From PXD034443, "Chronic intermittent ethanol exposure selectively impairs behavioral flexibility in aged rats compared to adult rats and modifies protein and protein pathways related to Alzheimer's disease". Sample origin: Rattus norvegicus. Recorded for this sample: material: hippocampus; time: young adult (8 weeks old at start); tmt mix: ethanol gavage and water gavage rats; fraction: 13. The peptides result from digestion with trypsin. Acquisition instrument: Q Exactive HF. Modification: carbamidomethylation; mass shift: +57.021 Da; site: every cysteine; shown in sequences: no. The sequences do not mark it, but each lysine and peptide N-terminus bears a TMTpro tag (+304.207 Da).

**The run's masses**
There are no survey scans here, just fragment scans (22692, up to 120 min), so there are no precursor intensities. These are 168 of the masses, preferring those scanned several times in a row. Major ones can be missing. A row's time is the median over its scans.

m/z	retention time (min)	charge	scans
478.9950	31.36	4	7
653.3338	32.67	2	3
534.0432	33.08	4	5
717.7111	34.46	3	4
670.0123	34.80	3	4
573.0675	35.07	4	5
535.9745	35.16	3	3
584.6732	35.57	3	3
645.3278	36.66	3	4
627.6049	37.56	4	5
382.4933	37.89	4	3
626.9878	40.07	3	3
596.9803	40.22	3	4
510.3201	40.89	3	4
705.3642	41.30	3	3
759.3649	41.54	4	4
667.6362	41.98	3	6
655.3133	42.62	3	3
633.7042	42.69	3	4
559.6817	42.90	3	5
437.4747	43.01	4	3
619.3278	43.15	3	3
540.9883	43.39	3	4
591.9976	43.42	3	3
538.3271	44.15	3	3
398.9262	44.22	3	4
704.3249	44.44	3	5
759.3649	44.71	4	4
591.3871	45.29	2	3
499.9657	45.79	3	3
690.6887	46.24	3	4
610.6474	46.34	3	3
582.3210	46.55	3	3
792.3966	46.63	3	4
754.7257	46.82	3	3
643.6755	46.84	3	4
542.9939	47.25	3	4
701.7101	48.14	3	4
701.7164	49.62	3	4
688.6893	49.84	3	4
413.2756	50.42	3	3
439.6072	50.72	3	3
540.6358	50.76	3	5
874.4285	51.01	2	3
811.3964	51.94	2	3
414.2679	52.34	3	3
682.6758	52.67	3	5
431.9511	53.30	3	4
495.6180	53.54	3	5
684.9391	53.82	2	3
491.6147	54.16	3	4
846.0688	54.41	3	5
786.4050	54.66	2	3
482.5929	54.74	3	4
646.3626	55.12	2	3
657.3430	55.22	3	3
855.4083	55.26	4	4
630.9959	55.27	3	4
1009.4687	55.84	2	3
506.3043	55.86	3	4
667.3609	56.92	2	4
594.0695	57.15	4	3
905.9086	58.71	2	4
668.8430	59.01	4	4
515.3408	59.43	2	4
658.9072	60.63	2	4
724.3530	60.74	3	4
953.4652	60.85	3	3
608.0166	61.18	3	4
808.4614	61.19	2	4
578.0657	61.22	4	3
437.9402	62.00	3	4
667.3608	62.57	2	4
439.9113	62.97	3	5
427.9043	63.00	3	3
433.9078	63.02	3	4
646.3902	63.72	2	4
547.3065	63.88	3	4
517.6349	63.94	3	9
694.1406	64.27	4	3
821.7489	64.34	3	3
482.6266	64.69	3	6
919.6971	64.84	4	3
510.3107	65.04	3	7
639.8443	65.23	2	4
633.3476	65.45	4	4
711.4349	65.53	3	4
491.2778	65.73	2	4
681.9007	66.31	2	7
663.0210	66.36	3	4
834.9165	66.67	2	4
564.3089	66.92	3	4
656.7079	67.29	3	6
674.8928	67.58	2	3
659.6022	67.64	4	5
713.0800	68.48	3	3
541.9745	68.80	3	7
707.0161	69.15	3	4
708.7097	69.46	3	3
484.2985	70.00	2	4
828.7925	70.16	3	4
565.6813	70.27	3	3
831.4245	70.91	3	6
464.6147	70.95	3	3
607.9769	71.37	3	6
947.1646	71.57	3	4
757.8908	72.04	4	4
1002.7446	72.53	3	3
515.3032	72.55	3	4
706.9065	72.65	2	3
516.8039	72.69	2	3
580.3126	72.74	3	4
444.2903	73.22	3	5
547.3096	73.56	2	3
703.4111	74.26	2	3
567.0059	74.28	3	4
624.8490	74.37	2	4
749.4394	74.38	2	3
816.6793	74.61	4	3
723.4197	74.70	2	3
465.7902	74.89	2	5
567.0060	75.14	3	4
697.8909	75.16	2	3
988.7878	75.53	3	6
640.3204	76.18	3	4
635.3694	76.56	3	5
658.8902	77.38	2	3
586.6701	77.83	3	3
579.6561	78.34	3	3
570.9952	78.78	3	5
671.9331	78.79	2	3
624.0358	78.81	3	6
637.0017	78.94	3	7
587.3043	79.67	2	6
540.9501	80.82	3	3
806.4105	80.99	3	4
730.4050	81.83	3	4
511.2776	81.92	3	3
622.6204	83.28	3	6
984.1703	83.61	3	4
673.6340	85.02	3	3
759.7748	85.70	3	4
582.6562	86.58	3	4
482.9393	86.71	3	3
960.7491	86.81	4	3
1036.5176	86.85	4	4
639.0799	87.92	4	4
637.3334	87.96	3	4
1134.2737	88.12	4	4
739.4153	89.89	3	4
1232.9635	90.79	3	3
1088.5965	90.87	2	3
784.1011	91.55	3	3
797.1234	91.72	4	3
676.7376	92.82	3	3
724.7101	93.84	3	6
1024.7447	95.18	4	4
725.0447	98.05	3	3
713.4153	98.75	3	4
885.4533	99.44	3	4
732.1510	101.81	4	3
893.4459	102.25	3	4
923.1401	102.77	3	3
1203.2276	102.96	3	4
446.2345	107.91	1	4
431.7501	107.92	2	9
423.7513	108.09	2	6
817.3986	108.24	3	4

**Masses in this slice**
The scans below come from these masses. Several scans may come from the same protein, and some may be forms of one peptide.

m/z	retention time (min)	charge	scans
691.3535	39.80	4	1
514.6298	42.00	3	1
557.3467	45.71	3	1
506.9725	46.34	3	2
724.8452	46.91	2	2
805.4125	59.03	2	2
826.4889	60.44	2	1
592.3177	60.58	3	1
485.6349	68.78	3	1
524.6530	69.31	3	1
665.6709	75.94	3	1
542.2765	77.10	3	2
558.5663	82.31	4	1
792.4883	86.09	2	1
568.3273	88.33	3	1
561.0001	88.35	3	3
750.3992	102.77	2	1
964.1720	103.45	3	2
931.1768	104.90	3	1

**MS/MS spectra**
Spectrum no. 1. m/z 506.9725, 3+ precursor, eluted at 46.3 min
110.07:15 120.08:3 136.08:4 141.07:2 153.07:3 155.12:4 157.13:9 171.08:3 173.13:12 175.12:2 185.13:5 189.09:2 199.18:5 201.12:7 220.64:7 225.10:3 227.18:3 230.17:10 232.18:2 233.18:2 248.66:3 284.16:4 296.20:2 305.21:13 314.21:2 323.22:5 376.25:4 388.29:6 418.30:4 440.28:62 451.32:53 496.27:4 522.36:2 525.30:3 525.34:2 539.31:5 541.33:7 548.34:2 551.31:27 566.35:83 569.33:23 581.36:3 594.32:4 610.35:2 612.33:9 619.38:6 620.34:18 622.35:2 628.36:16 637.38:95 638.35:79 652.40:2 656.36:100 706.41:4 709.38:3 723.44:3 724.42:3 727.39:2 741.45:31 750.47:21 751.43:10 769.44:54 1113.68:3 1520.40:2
Likeliest peptide: YTSLLADK
Confidence in the match: 0.99
Peak assignments: y1 at 451.32; y2 at 566.35; y3 at 637.38; y4 at 750.47; b2 at 569.33; b3 at 656.36; b4 at 769.44; y2-H2O at 548.34; y3-H2O at 619.38; b2-H2O at 551.31; b3-H2O at 638.35; b4-H2O at 751.43; a1 at 440.28; a2 at 541.33; a3 at 628.36; a4 at 741.45; int LA-CO at 157.13; int TS-H2O at 171.08; int SL-CO at 173.13; int LA at 185.13; int TS at 189.09; int LL-CO at 199.18; int SL at 201.12; int LL at 227.18; int SLL-H2O at 296.20; int SLL at 314.21; imm. Y at 136.08; intact tag at 305.21

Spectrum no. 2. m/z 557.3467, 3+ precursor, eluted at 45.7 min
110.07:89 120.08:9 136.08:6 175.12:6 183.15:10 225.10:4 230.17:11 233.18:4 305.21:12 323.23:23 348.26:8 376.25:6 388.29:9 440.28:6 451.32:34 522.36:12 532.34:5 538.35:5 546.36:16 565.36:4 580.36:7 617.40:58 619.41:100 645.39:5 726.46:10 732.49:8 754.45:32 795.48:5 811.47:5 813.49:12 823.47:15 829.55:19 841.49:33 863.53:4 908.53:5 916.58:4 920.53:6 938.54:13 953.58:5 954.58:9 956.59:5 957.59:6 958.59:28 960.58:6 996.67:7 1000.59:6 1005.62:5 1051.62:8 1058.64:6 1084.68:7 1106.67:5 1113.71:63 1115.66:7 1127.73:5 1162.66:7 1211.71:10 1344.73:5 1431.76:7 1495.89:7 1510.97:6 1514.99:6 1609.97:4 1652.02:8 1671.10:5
Likeliest peptide: AGLAHSPLPAK
Confidence in the match: 0.99
Peak assignments: y1 at 451.32; y2 at 522.36; y3 at 619.41; y4 at 732.49; y5 at 829.55; y6 at 916.58; b1 at 376.25; b3 at 546.36; b4 at 617.40; b5 at 754.45; b6 at 841.49; b7 at 938.54; b8 at 1051.62; y8-H2O at 1106.67; b6-H2O at 823.47; b7-H2O at 920.53; a1 at 348.26; a5 at 726.46; a6 at 813.49; int HS at 225.10; imm. H at 110.07; intact tag at 305.21

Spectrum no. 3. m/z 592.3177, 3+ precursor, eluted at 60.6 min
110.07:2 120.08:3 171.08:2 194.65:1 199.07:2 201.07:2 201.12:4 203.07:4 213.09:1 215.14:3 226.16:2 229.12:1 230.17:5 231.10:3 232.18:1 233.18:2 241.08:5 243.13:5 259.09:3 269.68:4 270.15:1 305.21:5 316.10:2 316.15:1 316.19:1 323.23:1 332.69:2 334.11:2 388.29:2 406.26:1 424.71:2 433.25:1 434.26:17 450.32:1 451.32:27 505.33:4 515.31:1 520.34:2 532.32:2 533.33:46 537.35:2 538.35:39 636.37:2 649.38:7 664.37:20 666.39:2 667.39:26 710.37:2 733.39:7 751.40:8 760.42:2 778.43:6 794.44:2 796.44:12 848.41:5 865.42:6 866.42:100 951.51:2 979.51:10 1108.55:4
Likeliest peptide: EVMSDLEESK
Confidence in the match: 0.99
Peak assignments: y1 at 451.32; y1 2+ at 226.16; y2 at 538.35; y2 2+ at 269.68; y3 at 667.39; y4 at 796.44; b1 at 434.26; b2 at 533.33; b3 at 664.37; b4 at 751.40; b5 at 866.42; b6 at 979.51; b7 at 1108.55; y2-H2O at 520.34; y3-H2O at 649.38; y4-H2O at 778.43; b2-H2O at 515.31; b4-H2O at 733.39; b5-H2O at 848.41; a1 at 406.26; a2 at 505.33; a3 at 636.37; a6 at 951.51; int DL-CO at 201.12; int SD at 203.07; int LE-CO at 215.14; int DL at 229.12; int EE-CO at 231.10; int EE-H2O at 241.08; int LE at 243.13; int EE at 259.09; int MSD-H2O at 316.10; int SDL at 316.15; int MSD at 334.11; intact tag at 305.21

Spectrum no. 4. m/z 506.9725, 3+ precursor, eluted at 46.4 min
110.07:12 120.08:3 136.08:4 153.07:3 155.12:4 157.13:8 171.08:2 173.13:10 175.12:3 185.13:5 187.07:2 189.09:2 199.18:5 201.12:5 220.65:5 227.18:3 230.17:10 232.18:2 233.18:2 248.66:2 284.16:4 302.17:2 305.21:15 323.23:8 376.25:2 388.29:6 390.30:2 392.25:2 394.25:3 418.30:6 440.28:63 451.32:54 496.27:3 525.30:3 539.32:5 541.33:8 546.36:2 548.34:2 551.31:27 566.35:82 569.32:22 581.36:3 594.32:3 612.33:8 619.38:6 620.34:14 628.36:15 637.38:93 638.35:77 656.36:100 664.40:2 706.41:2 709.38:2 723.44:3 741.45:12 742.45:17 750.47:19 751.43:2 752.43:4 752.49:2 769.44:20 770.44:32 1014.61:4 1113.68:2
Same precursor as scan 1 and at about the same time. The peaks in common include that scan's b2, b3, b4, y1, y2, y3 and y4.
Likeliest peptide: YTSLLADK
Confidence in the match: 0.99
Peak assignments: y1 at 451.32; y2 at 566.35; y3 at 637.38; y4 at 750.47; b2 at 569.32; b3 at 656.36; b4 at 769.44; y2-H2O at 548.34; y3-H2O at 619.38; b2-H2O at 551.31; b3-H2O at 638.35; b4-H2O at 751.43; a1 at 440.28; a2 at 541.33; a3 at 628.36; a4 at 741.45; int LA-CO at 157.13; int TS-H2O at 171.08; int SL-CO at 173.13; int LA at 185.13; int AD at 187.07; int TS at 189.09; int LL-CO at 199.18; int SL at 201.12; int LL at 227.18; int TSL-H2O at 284.16; int TSL at 302.17; imm. Y at 136.08; intact tag at 305.21

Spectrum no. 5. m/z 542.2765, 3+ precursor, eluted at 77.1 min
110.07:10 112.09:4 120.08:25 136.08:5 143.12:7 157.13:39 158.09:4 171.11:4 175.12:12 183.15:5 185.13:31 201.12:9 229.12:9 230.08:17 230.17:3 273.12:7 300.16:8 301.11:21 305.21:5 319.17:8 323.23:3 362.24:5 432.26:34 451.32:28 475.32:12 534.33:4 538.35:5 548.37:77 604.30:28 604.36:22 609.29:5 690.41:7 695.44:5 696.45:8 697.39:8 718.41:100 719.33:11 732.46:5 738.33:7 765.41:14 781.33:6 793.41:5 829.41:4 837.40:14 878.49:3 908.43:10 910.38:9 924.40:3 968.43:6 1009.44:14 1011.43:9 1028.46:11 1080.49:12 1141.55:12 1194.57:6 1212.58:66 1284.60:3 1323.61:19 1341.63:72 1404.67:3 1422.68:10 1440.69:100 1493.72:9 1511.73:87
Likeliest peptide: unidentified

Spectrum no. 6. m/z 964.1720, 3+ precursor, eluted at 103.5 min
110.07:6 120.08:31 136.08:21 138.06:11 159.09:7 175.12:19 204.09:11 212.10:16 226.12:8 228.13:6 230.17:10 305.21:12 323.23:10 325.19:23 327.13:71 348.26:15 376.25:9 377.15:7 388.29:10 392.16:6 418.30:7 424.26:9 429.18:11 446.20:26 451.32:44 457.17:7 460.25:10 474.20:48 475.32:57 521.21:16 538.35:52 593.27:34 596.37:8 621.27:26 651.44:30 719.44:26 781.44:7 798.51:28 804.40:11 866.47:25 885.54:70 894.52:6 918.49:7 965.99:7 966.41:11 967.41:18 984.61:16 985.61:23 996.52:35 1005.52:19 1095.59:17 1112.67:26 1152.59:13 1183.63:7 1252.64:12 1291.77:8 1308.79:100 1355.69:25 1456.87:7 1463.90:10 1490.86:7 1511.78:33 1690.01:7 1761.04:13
Likeliest peptide: AVPFM(ox)EVSSLGVTTFSLCALGIDR
Confidence in the match: 0.90
Peak assignments: y1 at 175.12; y4 at 460.25; y7 at 804.40; y11 at 1252.64; b1 at 376.25; b2 at 475.32; b4 at 719.44; b5 at 866.47; a1 at 348.26; imm. F at 120.08; intact tag at 305.21

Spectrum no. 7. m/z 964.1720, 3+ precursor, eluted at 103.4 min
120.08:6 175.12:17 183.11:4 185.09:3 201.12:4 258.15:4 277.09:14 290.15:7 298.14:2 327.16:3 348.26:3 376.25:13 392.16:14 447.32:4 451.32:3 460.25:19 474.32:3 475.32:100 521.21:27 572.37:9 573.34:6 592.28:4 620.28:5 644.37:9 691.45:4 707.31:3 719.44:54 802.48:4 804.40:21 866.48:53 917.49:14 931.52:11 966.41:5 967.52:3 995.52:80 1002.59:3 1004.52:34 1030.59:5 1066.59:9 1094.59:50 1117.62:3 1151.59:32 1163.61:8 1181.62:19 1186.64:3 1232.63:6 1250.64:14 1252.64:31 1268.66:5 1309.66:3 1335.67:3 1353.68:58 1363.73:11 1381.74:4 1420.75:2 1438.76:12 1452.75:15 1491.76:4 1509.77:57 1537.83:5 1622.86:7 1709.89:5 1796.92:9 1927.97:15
The same precursor as scan 6 and at about the same time. The peaks in common include that scan's b1, b2, b4, b5, y1, y4, y7 and y11.
Likeliest peptide: AVPFM(ox)EVSSLGVTTFSLCALGIDR
Confidence in the match: 0.99
Peak assignments: y1 at 175.12; y2 at 290.15; y4 at 460.25; y5 at 573.34; y6 at 644.37; y7 at 804.40; y8 at 917.49; y9 at 1004.52; y10 at 1151.59; y11 at 1252.64; y12 at 1353.68; y13 at 1452.75; y14 at 1509.77; y15 at 1622.86; y16 at 1709.89; y17 at 1796.92; b1 at 376.25; b2 at 475.32; b3 at 572.37; b4 at 719.44; b5 at 866.48; b6 at 995.52; b7 at 1094.59; b8 at 1181.62; b9 at 1268.66; b10 at 1381.74; b11 at 1438.76; b12 at 1537.83; y12-H2O at 1335.67; y14-H2O at 1491.76; b5-CH4SO at 802.48; b6-CH4SO at 931.52; b7-CH4SO at 1030.59; b8-CH4SO at 1117.62; b8-H2O at 1163.61; b9-H2O at 1250.64; b10-H2O at 1363.73; b11-H2O at 1420.75; a1 at 348.26; a2 at 447.32; a4 at 691.45; a6 at 967.52; a7 at 1066.59; int SL-H2O at 183.11; int SL at 201.12; int SLG at 258.15; int M(ox)E at 277.09; int PFM(ox) at 392.16; int PFM(ox)E at 521.21; int PFM(ox)EV at 620.28; int PFM(ox)EVS at 707.31; imm. F at 120.08

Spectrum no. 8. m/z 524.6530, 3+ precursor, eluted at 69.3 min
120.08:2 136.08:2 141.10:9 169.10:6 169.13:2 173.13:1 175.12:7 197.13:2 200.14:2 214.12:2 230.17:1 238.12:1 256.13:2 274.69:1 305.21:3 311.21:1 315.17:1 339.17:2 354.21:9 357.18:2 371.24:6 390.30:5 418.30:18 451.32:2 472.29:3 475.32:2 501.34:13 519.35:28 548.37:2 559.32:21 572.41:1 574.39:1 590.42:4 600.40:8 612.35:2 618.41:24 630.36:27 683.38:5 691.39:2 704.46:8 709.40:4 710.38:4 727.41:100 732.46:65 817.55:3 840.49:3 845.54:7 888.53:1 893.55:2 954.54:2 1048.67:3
Likeliest peptide: ITVNLPASTPVR
Confidence in the match: 0.99
Peak assignments: y1 at 175.12; y3 at 371.24; y4 at 472.29; y5 at 559.32; y6 at 630.36; y7 at 727.41; y8 at 840.49; y9 at 954.54; b1 at 418.30; b2 at 519.35; b3 at 618.41; b4 at 732.46; b5 at 845.54; y3-NH3 at 354.21; y6-H2O at 612.35; y7-H2O at 709.40; y7-NH3 at 710.38; b2-H2O at 501.34; b3-H2O at 600.40; a1 at 390.30; a3 at 590.42; a4 at 704.46; a5 at 817.55; int PA-CO at 141.10; int PA at 169.10; int PV-CO at 169.13; int PV at 197.13; int VN at 214.12; int PAS-H2O at 238.12; int PAS at 256.13; int TVN at 315.17; int PAST at 357.18; intact tag at 305.21

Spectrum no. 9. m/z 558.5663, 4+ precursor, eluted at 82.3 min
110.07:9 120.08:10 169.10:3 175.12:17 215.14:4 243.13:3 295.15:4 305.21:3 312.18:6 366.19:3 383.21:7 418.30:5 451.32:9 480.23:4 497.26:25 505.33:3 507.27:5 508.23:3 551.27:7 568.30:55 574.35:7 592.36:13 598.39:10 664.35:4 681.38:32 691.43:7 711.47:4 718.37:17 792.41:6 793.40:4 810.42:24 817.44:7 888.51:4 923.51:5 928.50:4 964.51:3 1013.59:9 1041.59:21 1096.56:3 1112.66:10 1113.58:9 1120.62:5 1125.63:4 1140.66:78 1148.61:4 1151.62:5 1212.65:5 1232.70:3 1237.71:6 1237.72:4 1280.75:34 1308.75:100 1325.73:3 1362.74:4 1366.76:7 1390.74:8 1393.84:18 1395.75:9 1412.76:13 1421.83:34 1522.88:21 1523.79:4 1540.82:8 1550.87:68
Likeliest peptide: none found

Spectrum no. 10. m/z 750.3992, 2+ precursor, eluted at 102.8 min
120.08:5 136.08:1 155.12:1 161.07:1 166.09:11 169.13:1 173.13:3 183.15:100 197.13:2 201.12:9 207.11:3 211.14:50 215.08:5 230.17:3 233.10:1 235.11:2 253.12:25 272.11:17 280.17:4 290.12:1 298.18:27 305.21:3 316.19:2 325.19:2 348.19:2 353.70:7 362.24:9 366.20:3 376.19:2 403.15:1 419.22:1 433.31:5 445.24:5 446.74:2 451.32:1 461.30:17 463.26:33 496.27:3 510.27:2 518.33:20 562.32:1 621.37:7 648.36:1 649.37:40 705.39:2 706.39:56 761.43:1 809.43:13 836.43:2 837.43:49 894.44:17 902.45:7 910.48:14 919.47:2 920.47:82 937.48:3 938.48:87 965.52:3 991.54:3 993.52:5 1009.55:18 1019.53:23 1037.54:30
Likeliest peptide: GVGMGMTVPISF
Confidence in the match: 0.99
Peak assignments: y1 at 166.09; y2 at 253.12; y3 at 366.20; y4 at 463.26; y5 at 562.32; b1 at 362.24; b2 at 461.30; b3 at 518.33; b4 at 649.37; b5 at 706.39; b6 at 837.43; b7 at 938.48; b8 at 1037.54; y2-H2O at 235.11; y3-H2O at 348.19; y4-H2O at 445.24; b7-H2O at 920.47; b8-H2O at 1019.53; a2 at 433.31; a4 at 621.37; a6 at 809.43; a7 at 910.48; a8 at 1009.55; int VP-CO at 169.13; int TV-CO at 173.13; int PI-CO at 183.15; int VP at 197.13; int TV at 201.12; int PI at 211.14; int MT-H2O at 215.08; int MT at 233.10; int GMT-H2O at 272.11; int TVP-H2O at 280.17; int GMT at 290.12; int TVP at 298.18; imm. F at 120.08; intact tag at 305.21

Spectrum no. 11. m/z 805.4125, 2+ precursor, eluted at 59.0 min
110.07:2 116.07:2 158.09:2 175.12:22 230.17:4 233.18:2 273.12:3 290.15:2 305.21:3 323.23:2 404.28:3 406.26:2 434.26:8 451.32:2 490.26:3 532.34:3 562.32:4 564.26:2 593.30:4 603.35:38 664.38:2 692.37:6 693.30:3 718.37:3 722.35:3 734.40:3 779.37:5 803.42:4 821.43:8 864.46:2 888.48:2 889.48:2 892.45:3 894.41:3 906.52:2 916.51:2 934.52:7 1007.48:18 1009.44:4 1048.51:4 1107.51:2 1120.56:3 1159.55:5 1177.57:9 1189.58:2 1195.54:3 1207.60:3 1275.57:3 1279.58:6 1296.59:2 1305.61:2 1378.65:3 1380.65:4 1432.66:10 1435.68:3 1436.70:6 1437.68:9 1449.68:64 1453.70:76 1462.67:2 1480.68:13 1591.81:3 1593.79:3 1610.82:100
Likeliest peptide: EQCGLDLSIDR
Confidence in the match: 0.99
Peak assignments: y1 at 175.12; y2 at 290.15; y4 at 490.26; y5 at 603.35; y6 at 718.37; y8 at 888.48; y9 at 1048.51; b1 at 434.26; b2 at 562.32; b3 at 722.35; b4 at 779.37; b5 at 892.45; b6 at 1007.48; b7 at 1120.56; b8 at 1207.60; y1-NH3 at 158.09; y2-NH3 at 273.12; y10-NH3 at 1159.55; b8-H2O at 1189.58; a1 at 406.26; a5 at 864.46; intact tag at 305.21

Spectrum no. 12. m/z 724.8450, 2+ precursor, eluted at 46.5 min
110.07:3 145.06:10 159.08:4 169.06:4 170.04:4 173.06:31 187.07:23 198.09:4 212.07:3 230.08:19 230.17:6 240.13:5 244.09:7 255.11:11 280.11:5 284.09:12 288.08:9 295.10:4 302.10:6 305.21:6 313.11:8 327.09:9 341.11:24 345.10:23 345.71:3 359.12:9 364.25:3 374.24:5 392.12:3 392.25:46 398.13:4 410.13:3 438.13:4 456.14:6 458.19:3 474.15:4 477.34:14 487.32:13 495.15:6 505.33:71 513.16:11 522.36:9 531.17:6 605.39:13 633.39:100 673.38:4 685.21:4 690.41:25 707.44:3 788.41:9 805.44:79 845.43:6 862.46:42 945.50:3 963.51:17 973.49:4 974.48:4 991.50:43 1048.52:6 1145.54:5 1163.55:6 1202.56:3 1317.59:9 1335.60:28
Likeliest peptide: unidentified

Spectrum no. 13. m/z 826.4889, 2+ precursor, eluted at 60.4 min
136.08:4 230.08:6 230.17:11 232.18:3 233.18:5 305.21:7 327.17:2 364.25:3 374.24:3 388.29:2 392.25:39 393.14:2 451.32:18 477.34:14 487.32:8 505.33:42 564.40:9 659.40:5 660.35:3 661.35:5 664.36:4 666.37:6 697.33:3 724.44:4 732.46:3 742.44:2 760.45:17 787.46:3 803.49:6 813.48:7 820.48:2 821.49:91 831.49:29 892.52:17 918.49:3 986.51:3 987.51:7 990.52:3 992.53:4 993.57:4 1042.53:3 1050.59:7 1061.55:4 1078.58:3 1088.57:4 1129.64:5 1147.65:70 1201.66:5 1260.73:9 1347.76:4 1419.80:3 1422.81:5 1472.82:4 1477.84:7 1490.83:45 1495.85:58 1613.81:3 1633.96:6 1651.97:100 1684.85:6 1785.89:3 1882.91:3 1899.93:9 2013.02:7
Likeliest peptide: SLPGTAPCLK
Confidence in the match: 0.99
Peak assignments: y1 at 451.32; y2 at 564.40; y3 at 724.44; y4 at 821.49; y5 at 892.52; y6 at 993.57; y7 at 1050.59; y8 at 1147.65; y9 at 1260.73; b1 at 392.25; b2 at 505.33; b4 at 659.40; b5 at 760.45; b6 at 831.49; b8 at 1088.57; b9 at 1201.66; y8-H2O at 1129.64; b2-H2O at 487.32; b5-H2O at 742.44; b6-H2O at 813.48; a1 at 364.25; a2 at 477.34; a5 at 732.46; a6 at 803.49; precursor at 1651.97; int PGTA at 327.17; intact tag at 305.21

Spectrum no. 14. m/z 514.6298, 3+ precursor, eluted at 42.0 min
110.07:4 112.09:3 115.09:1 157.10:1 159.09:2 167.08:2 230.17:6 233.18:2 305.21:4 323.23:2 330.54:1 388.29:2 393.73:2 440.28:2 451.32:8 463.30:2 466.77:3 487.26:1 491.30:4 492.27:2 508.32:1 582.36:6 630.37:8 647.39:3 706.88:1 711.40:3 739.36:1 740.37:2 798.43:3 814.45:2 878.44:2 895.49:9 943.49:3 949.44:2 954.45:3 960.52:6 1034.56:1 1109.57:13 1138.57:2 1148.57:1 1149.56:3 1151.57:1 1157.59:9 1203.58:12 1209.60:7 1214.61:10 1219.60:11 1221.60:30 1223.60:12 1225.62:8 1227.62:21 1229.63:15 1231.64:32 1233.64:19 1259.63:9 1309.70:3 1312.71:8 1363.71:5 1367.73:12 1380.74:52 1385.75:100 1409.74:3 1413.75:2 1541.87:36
Likeliest peptide: WRPSEMK
Confidence in the match: 0.90
Peak assignments: y1 at 451.32; y2 at 582.36; y3 at 711.40; y4 at 798.43; y5 at 895.49; b1 at 491.30; b2 at 647.39; b5 at 960.52; y6-NH3 at 1034.56; b2-NH3 at 630.37; b4-NH3 at 814.45; b5-NH3 at 943.49; a1 at 463.30; precursor at 1541.87; imm. R-NH3 at 112.09; imm. W at 159.09; intact tag at 305.21

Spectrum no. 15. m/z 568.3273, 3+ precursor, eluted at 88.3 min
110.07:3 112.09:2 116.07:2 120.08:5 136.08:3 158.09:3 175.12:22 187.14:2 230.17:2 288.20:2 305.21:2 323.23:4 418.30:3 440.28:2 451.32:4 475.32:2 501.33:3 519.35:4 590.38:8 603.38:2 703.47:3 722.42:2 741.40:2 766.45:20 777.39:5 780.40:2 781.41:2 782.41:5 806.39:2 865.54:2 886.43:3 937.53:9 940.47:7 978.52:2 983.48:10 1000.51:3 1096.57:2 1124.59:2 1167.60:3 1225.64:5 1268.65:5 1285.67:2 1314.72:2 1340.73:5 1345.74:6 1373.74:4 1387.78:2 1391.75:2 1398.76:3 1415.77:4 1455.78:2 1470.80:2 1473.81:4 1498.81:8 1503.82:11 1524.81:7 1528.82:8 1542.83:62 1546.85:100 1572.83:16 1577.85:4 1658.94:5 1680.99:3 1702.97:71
Likeliest peptide: LTALPDYTLTLR with a sodium ion in place of a proton (+21.982 Da) (unlocalised)
Confidence in the match: 0.90
Peak assignments: y1 at 175.12; y2 at 288.20; y5 at 603.38; y6 at 766.45; y8 at 1000.51; y11 at 1285.67; b1 at 418.30; b2 at 519.35; b3 at 590.38; b4 at 703.47; b6 at 937.53; b9 at 1314.72; b10 at 1415.77; y1-NH3 at 158.09; y7-NH3 at 886.43; y8-NH3 at 983.48; y9-NH3 at 1096.57; y10-NH3 at 1167.60; y11-NH3 at 1268.65; b2-H2O at 501.33; a10 at 1387.78; precursor at 1702.97; imm. R-NH3 at 112.09; imm. Y at 136.08; intact tag at 305.21

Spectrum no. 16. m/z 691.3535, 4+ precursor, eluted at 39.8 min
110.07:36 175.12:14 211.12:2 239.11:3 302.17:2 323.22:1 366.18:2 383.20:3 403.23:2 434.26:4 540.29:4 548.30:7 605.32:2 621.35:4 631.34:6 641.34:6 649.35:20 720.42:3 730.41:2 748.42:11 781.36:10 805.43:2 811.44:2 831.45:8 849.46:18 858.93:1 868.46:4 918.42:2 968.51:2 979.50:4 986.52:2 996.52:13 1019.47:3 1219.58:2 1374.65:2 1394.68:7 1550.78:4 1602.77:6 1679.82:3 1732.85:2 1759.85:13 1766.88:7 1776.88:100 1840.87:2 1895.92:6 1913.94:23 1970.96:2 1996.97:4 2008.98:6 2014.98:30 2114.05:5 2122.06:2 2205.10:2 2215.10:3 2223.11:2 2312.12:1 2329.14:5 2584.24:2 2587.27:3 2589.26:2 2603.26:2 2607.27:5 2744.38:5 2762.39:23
Likeliest peptide: ENTVTHPERPWDQGGITHLDR
Confidence in the match: 0.99
Peak assignments: y1 at 175.12; y3 at 403.23; y4 at 540.29; y5 at 641.34; y7 at 811.44; y8 at 868.46; y9 at 996.52; y12 at 1394.68; y13 at 1550.78; y14 at 1679.82; y15 at 1776.88; y16 at 1913.94; y17 at 2014.98; y18 at 2114.05; y19 at 2215.10; y20 at 2329.14; b1 at 434.26; b2 at 548.30; b3 at 649.35; b4 at 748.42; b5 at 849.46; b6 at 986.52; b12 at 1766.88; b15 at 2008.98; b16 at 2122.06; b17 at 2223.11; y9-NH3 at 979.50; y15-NH3 at 1759.85; y16-H2O at 1895.92; y17-H2O at 1996.97; y20-NH3 at 2312.12; b3-H2O at 631.34; b4-H2O at 730.41; b5-H2O at 831.45; b6-H2O at 968.51; b17-H2O at 2205.10; a3 at 621.35; a4 at 720.42; precursor at 2762.39; int TH-CO at 211.12; int TH at 239.11; int TVT at 302.17; int HLD at 366.18; int PER at 383.20; int PERPWD at 781.36; imm. H at 110.07

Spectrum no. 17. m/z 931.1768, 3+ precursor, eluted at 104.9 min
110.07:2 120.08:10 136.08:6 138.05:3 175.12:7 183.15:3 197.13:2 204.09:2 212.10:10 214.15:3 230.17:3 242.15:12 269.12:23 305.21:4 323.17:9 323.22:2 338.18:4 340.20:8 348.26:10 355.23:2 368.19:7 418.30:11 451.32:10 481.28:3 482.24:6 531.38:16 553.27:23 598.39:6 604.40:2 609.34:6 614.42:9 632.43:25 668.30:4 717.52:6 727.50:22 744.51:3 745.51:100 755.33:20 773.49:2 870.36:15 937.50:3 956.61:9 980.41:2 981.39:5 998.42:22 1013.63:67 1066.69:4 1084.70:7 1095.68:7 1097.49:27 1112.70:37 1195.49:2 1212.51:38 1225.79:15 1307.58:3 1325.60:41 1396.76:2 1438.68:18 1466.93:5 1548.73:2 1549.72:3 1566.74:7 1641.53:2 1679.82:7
Likeliest peptide: LITLPNGVLQILDVQDSDAGSYR
Confidence in the match: 0.99
Peak assignments: y1 at 175.12; y2 at 338.18; y4 at 482.24; y5 at 553.27; y6 at 668.30; y7 at 755.33; y8 at 870.36; y9 at 998.42; y10 at 1097.49; y11 at 1212.51; y12 at 1325.60; y13 at 1438.68; y14 at 1566.74; y15 at 1679.82; b1 at 418.30; b2 at 531.38; b3 at 632.43; b4 at 745.51; b6 at 956.61; b7 at 1013.63; b8 at 1112.70; b9 at 1225.79; b11 at 1466.93; y9-H2O at 980.41; y9-NH3 at 981.39; y11-NH3 at 1195.49; y12-H2O at 1307.58; y14-H2O at 1548.73; y14-NH3 at 1549.72; b3-H2O at 614.42; b4-H2O at 727.50; b8-NH3 at 1095.68; a4 at 717.52; a8 at 1084.70; int PN at 212.10; int LQ-CO at 214.15; int LQ at 242.15; int PNG at 269.12; int LQI at 355.23; int PNGV at 368.19; int PNGVL at 481.28; int PNGVLQ at 609.34; imm. Y at 136.08; intact tag at 305.21

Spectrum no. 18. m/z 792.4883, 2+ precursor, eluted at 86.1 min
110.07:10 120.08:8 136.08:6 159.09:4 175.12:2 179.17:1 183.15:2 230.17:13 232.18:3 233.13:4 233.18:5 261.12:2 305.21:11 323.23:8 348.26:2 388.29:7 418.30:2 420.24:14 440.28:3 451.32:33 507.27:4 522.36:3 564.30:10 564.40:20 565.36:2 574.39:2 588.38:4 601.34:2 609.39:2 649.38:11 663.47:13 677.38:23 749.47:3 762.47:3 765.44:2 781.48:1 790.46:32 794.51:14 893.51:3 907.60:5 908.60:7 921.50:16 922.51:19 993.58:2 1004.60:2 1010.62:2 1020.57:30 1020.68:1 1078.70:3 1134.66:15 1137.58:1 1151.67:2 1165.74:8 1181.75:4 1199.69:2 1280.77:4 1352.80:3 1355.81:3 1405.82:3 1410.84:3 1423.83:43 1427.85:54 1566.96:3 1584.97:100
Likeliest peptide: DSGILMVLK
Confidence in the match: 0.99
Peak assignments: y1 at 451.32; y2 at 564.40; y3 at 663.47; y4 at 794.51; y5 at 907.60; y6 at 1020.68; b1 at 420.24; b2 at 507.27; b3 at 564.30; b4 at 677.38; b5 at 790.46; b6 at 921.50; b7 at 1020.57; a4 at 649.38; a5 at 762.47; a6 at 893.51; intact tag at 305.21

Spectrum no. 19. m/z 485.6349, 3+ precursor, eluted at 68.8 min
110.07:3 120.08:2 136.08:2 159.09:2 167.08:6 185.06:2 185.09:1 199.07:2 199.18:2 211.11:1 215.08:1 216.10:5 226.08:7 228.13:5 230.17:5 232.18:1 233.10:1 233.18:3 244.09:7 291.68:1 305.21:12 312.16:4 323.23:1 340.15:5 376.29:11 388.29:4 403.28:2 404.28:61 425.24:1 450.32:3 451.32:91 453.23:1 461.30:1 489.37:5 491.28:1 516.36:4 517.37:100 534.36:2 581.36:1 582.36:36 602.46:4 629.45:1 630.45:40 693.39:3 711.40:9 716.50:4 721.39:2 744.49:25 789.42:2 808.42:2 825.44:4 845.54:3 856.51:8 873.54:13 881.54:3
Likeliest peptide: VLLNEMK
Confidence in the match: 0.99
Peak assignments: y1 at 451.32; y2 at 582.36; y2 2+ at 291.68; y3 at 711.40; y4 at 825.44; b1 at 404.28; b2 at 517.37; b3 at 630.45; b4 at 744.49; b5 at 873.54; y3-H2O at 693.39; y4-NH3 at 808.42; b5-NH3 at 856.51; a1 at 376.29; a2 at 489.37; a3 at 602.46; a4 at 716.50; a5 at 845.54; int NE-CO at 216.10; int NE-H2O at 226.08; int LN at 228.13; int NE at 244.09; intact tag at 305.21

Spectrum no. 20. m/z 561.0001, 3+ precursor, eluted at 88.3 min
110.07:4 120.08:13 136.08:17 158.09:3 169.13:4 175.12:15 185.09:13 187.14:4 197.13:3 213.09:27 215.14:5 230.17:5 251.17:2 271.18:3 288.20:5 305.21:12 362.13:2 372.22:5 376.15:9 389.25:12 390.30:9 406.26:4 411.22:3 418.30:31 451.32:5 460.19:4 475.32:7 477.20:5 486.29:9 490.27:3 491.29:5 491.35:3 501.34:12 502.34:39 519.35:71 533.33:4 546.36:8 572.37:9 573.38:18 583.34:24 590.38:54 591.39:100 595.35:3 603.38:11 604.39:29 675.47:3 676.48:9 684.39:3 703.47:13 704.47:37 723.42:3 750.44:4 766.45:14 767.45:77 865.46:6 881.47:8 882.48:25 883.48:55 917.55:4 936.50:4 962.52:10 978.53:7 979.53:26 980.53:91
Relative to scan 15, this peptide measures about 21.98 Da lighter. Shared peaks include that scan's b1, b2, b3, b4, y1, y2, y5 and y6. Moved by the same mass: scan 15's y8 to 978.53.
Likeliest peptide: LTALPDYTLTLR
Confidence in the match: 0.99
Peak assignments: y1 at 175.12; y2 at 288.20; y3 at 389.25; y4 at 502.34; y5 at 603.38; y6 at 766.45; y7 at 881.47; y8 at 978.53; b1 at 418.30; b2 at 519.35; b3 at 590.38; b4 at 703.47; y1-NH3 at 158.09; y2-NH3 at 271.18; y3-NH3 at 372.22; b2-H2O at 501.34; b3-H2O at 572.37; a1 at 390.30; a2 at 491.35; a4 at 675.47; int PDY at 376.15; int PDYT at 477.20; imm. Y at 136.08; intact tag at 305.21

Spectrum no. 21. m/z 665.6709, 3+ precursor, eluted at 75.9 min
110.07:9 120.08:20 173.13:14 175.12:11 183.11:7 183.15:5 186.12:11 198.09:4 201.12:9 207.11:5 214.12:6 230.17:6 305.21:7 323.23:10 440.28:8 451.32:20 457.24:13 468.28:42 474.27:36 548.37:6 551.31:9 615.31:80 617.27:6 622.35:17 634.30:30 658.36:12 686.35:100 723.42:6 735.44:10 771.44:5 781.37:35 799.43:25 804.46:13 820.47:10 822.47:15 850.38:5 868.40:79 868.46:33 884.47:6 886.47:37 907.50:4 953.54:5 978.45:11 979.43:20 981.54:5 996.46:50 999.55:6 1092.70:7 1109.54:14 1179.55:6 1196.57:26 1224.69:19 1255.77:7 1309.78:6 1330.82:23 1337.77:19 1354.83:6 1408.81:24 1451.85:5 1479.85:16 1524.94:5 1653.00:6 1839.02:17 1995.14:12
Likeliest peptide: YM(ox)ALSLQSFCPTTR
Confidence in the match: 0.99
Peak assignments: y1 at 175.12; y4 at 474.27; y5 at 634.30; y6 at 781.37; y7 at 868.40; y8 at 996.46; y9 at 1109.54; y10 at 1196.57; b1 at 468.28; b2 at 615.31; b3 at 686.35; b4 at 799.43; b5 at 886.47; b6 at 999.55; y4-NH3 at 457.24; y5-NH3 at 617.27; y7-H2O at 850.38; y8-H2O at 978.45; y8-NH3 at 979.43; y10-NH3 at 1179.55; b2-CH4SO at 551.31; b3-CH4SO at 622.35; b4-CH4SO at 735.44; b5-CH4SO at 822.47; b5-H2O at 868.46; b6-H2O at 981.54; a1 at 440.28; a3 at 658.36; a4 at 771.44; int LS-CO at 173.13; int LS-H2O at 183.11; int LS at 201.12; imm. F at 120.08; intact tag at 305.21

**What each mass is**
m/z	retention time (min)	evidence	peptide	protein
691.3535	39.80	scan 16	ENTVTHPERPWDQGGITHLDR	Pomgnt2
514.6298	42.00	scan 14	WRPSEMK	Usp47
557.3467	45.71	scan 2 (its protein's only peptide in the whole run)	AGLAHSPLPAK	Mxra8 (rests on one peptide)
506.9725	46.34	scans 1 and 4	YTSLLADK	Nlgn3
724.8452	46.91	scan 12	no label	-
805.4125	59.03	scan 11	EQCGLDLSIDR	Usp47
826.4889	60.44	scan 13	SLPGTAPCLK	Ampd2
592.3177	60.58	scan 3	EVMSDLEESK	Ampd2
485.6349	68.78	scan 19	VLLNEMK	Ampd2
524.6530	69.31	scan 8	ITVNLPASTPVR	Usp47
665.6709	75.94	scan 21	YM(ox)ALSLQSFCPTTR	Ampd2
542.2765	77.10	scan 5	no label	-
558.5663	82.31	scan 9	no label	-
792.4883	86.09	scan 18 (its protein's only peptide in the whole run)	DSGILMVLK	Cmc1 (rests on one peptide)
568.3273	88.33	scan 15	LTALPDYTLTLR with a sodium ion in place of a proton (+21.982 Da) (unlocalised)	Nlgn3
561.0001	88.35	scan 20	LTALPDYTLTLR	Nlgn3
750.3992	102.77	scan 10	GVGMGMTVPISF	Hebp1
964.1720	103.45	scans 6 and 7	AVPFM(ox)EVSSLGVTTFSLCALGIDR	Gpr37l1
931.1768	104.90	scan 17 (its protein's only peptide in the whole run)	LITLPNGVLQILDVQDSDAGSYR	Igdcc4 (rests on one peptide)

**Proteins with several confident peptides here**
- Scans 1, 4, 15 and 20: 2 peptides of Neuroligin-3 (Nlgn3, Q62889). These scans cover residues 330-337 and 786-797 of its 848 residues.
- Scans 3, 13, 19 and 21: 4 peptides of AMP deaminase 2 (Ampd2, Q02356). These scans cover residues 45-54, 200-213, 336-342 and 470-479 of its 824 residues.
- Scans 8, 11 and 14: 3 peptides of Ubiquitin carboxyl-terminal hydrolase 47 (Usp47, A0A8I6A571). These scans cover residues 60-71, 1185-1195 and 1252-1258 of its 1395 residues.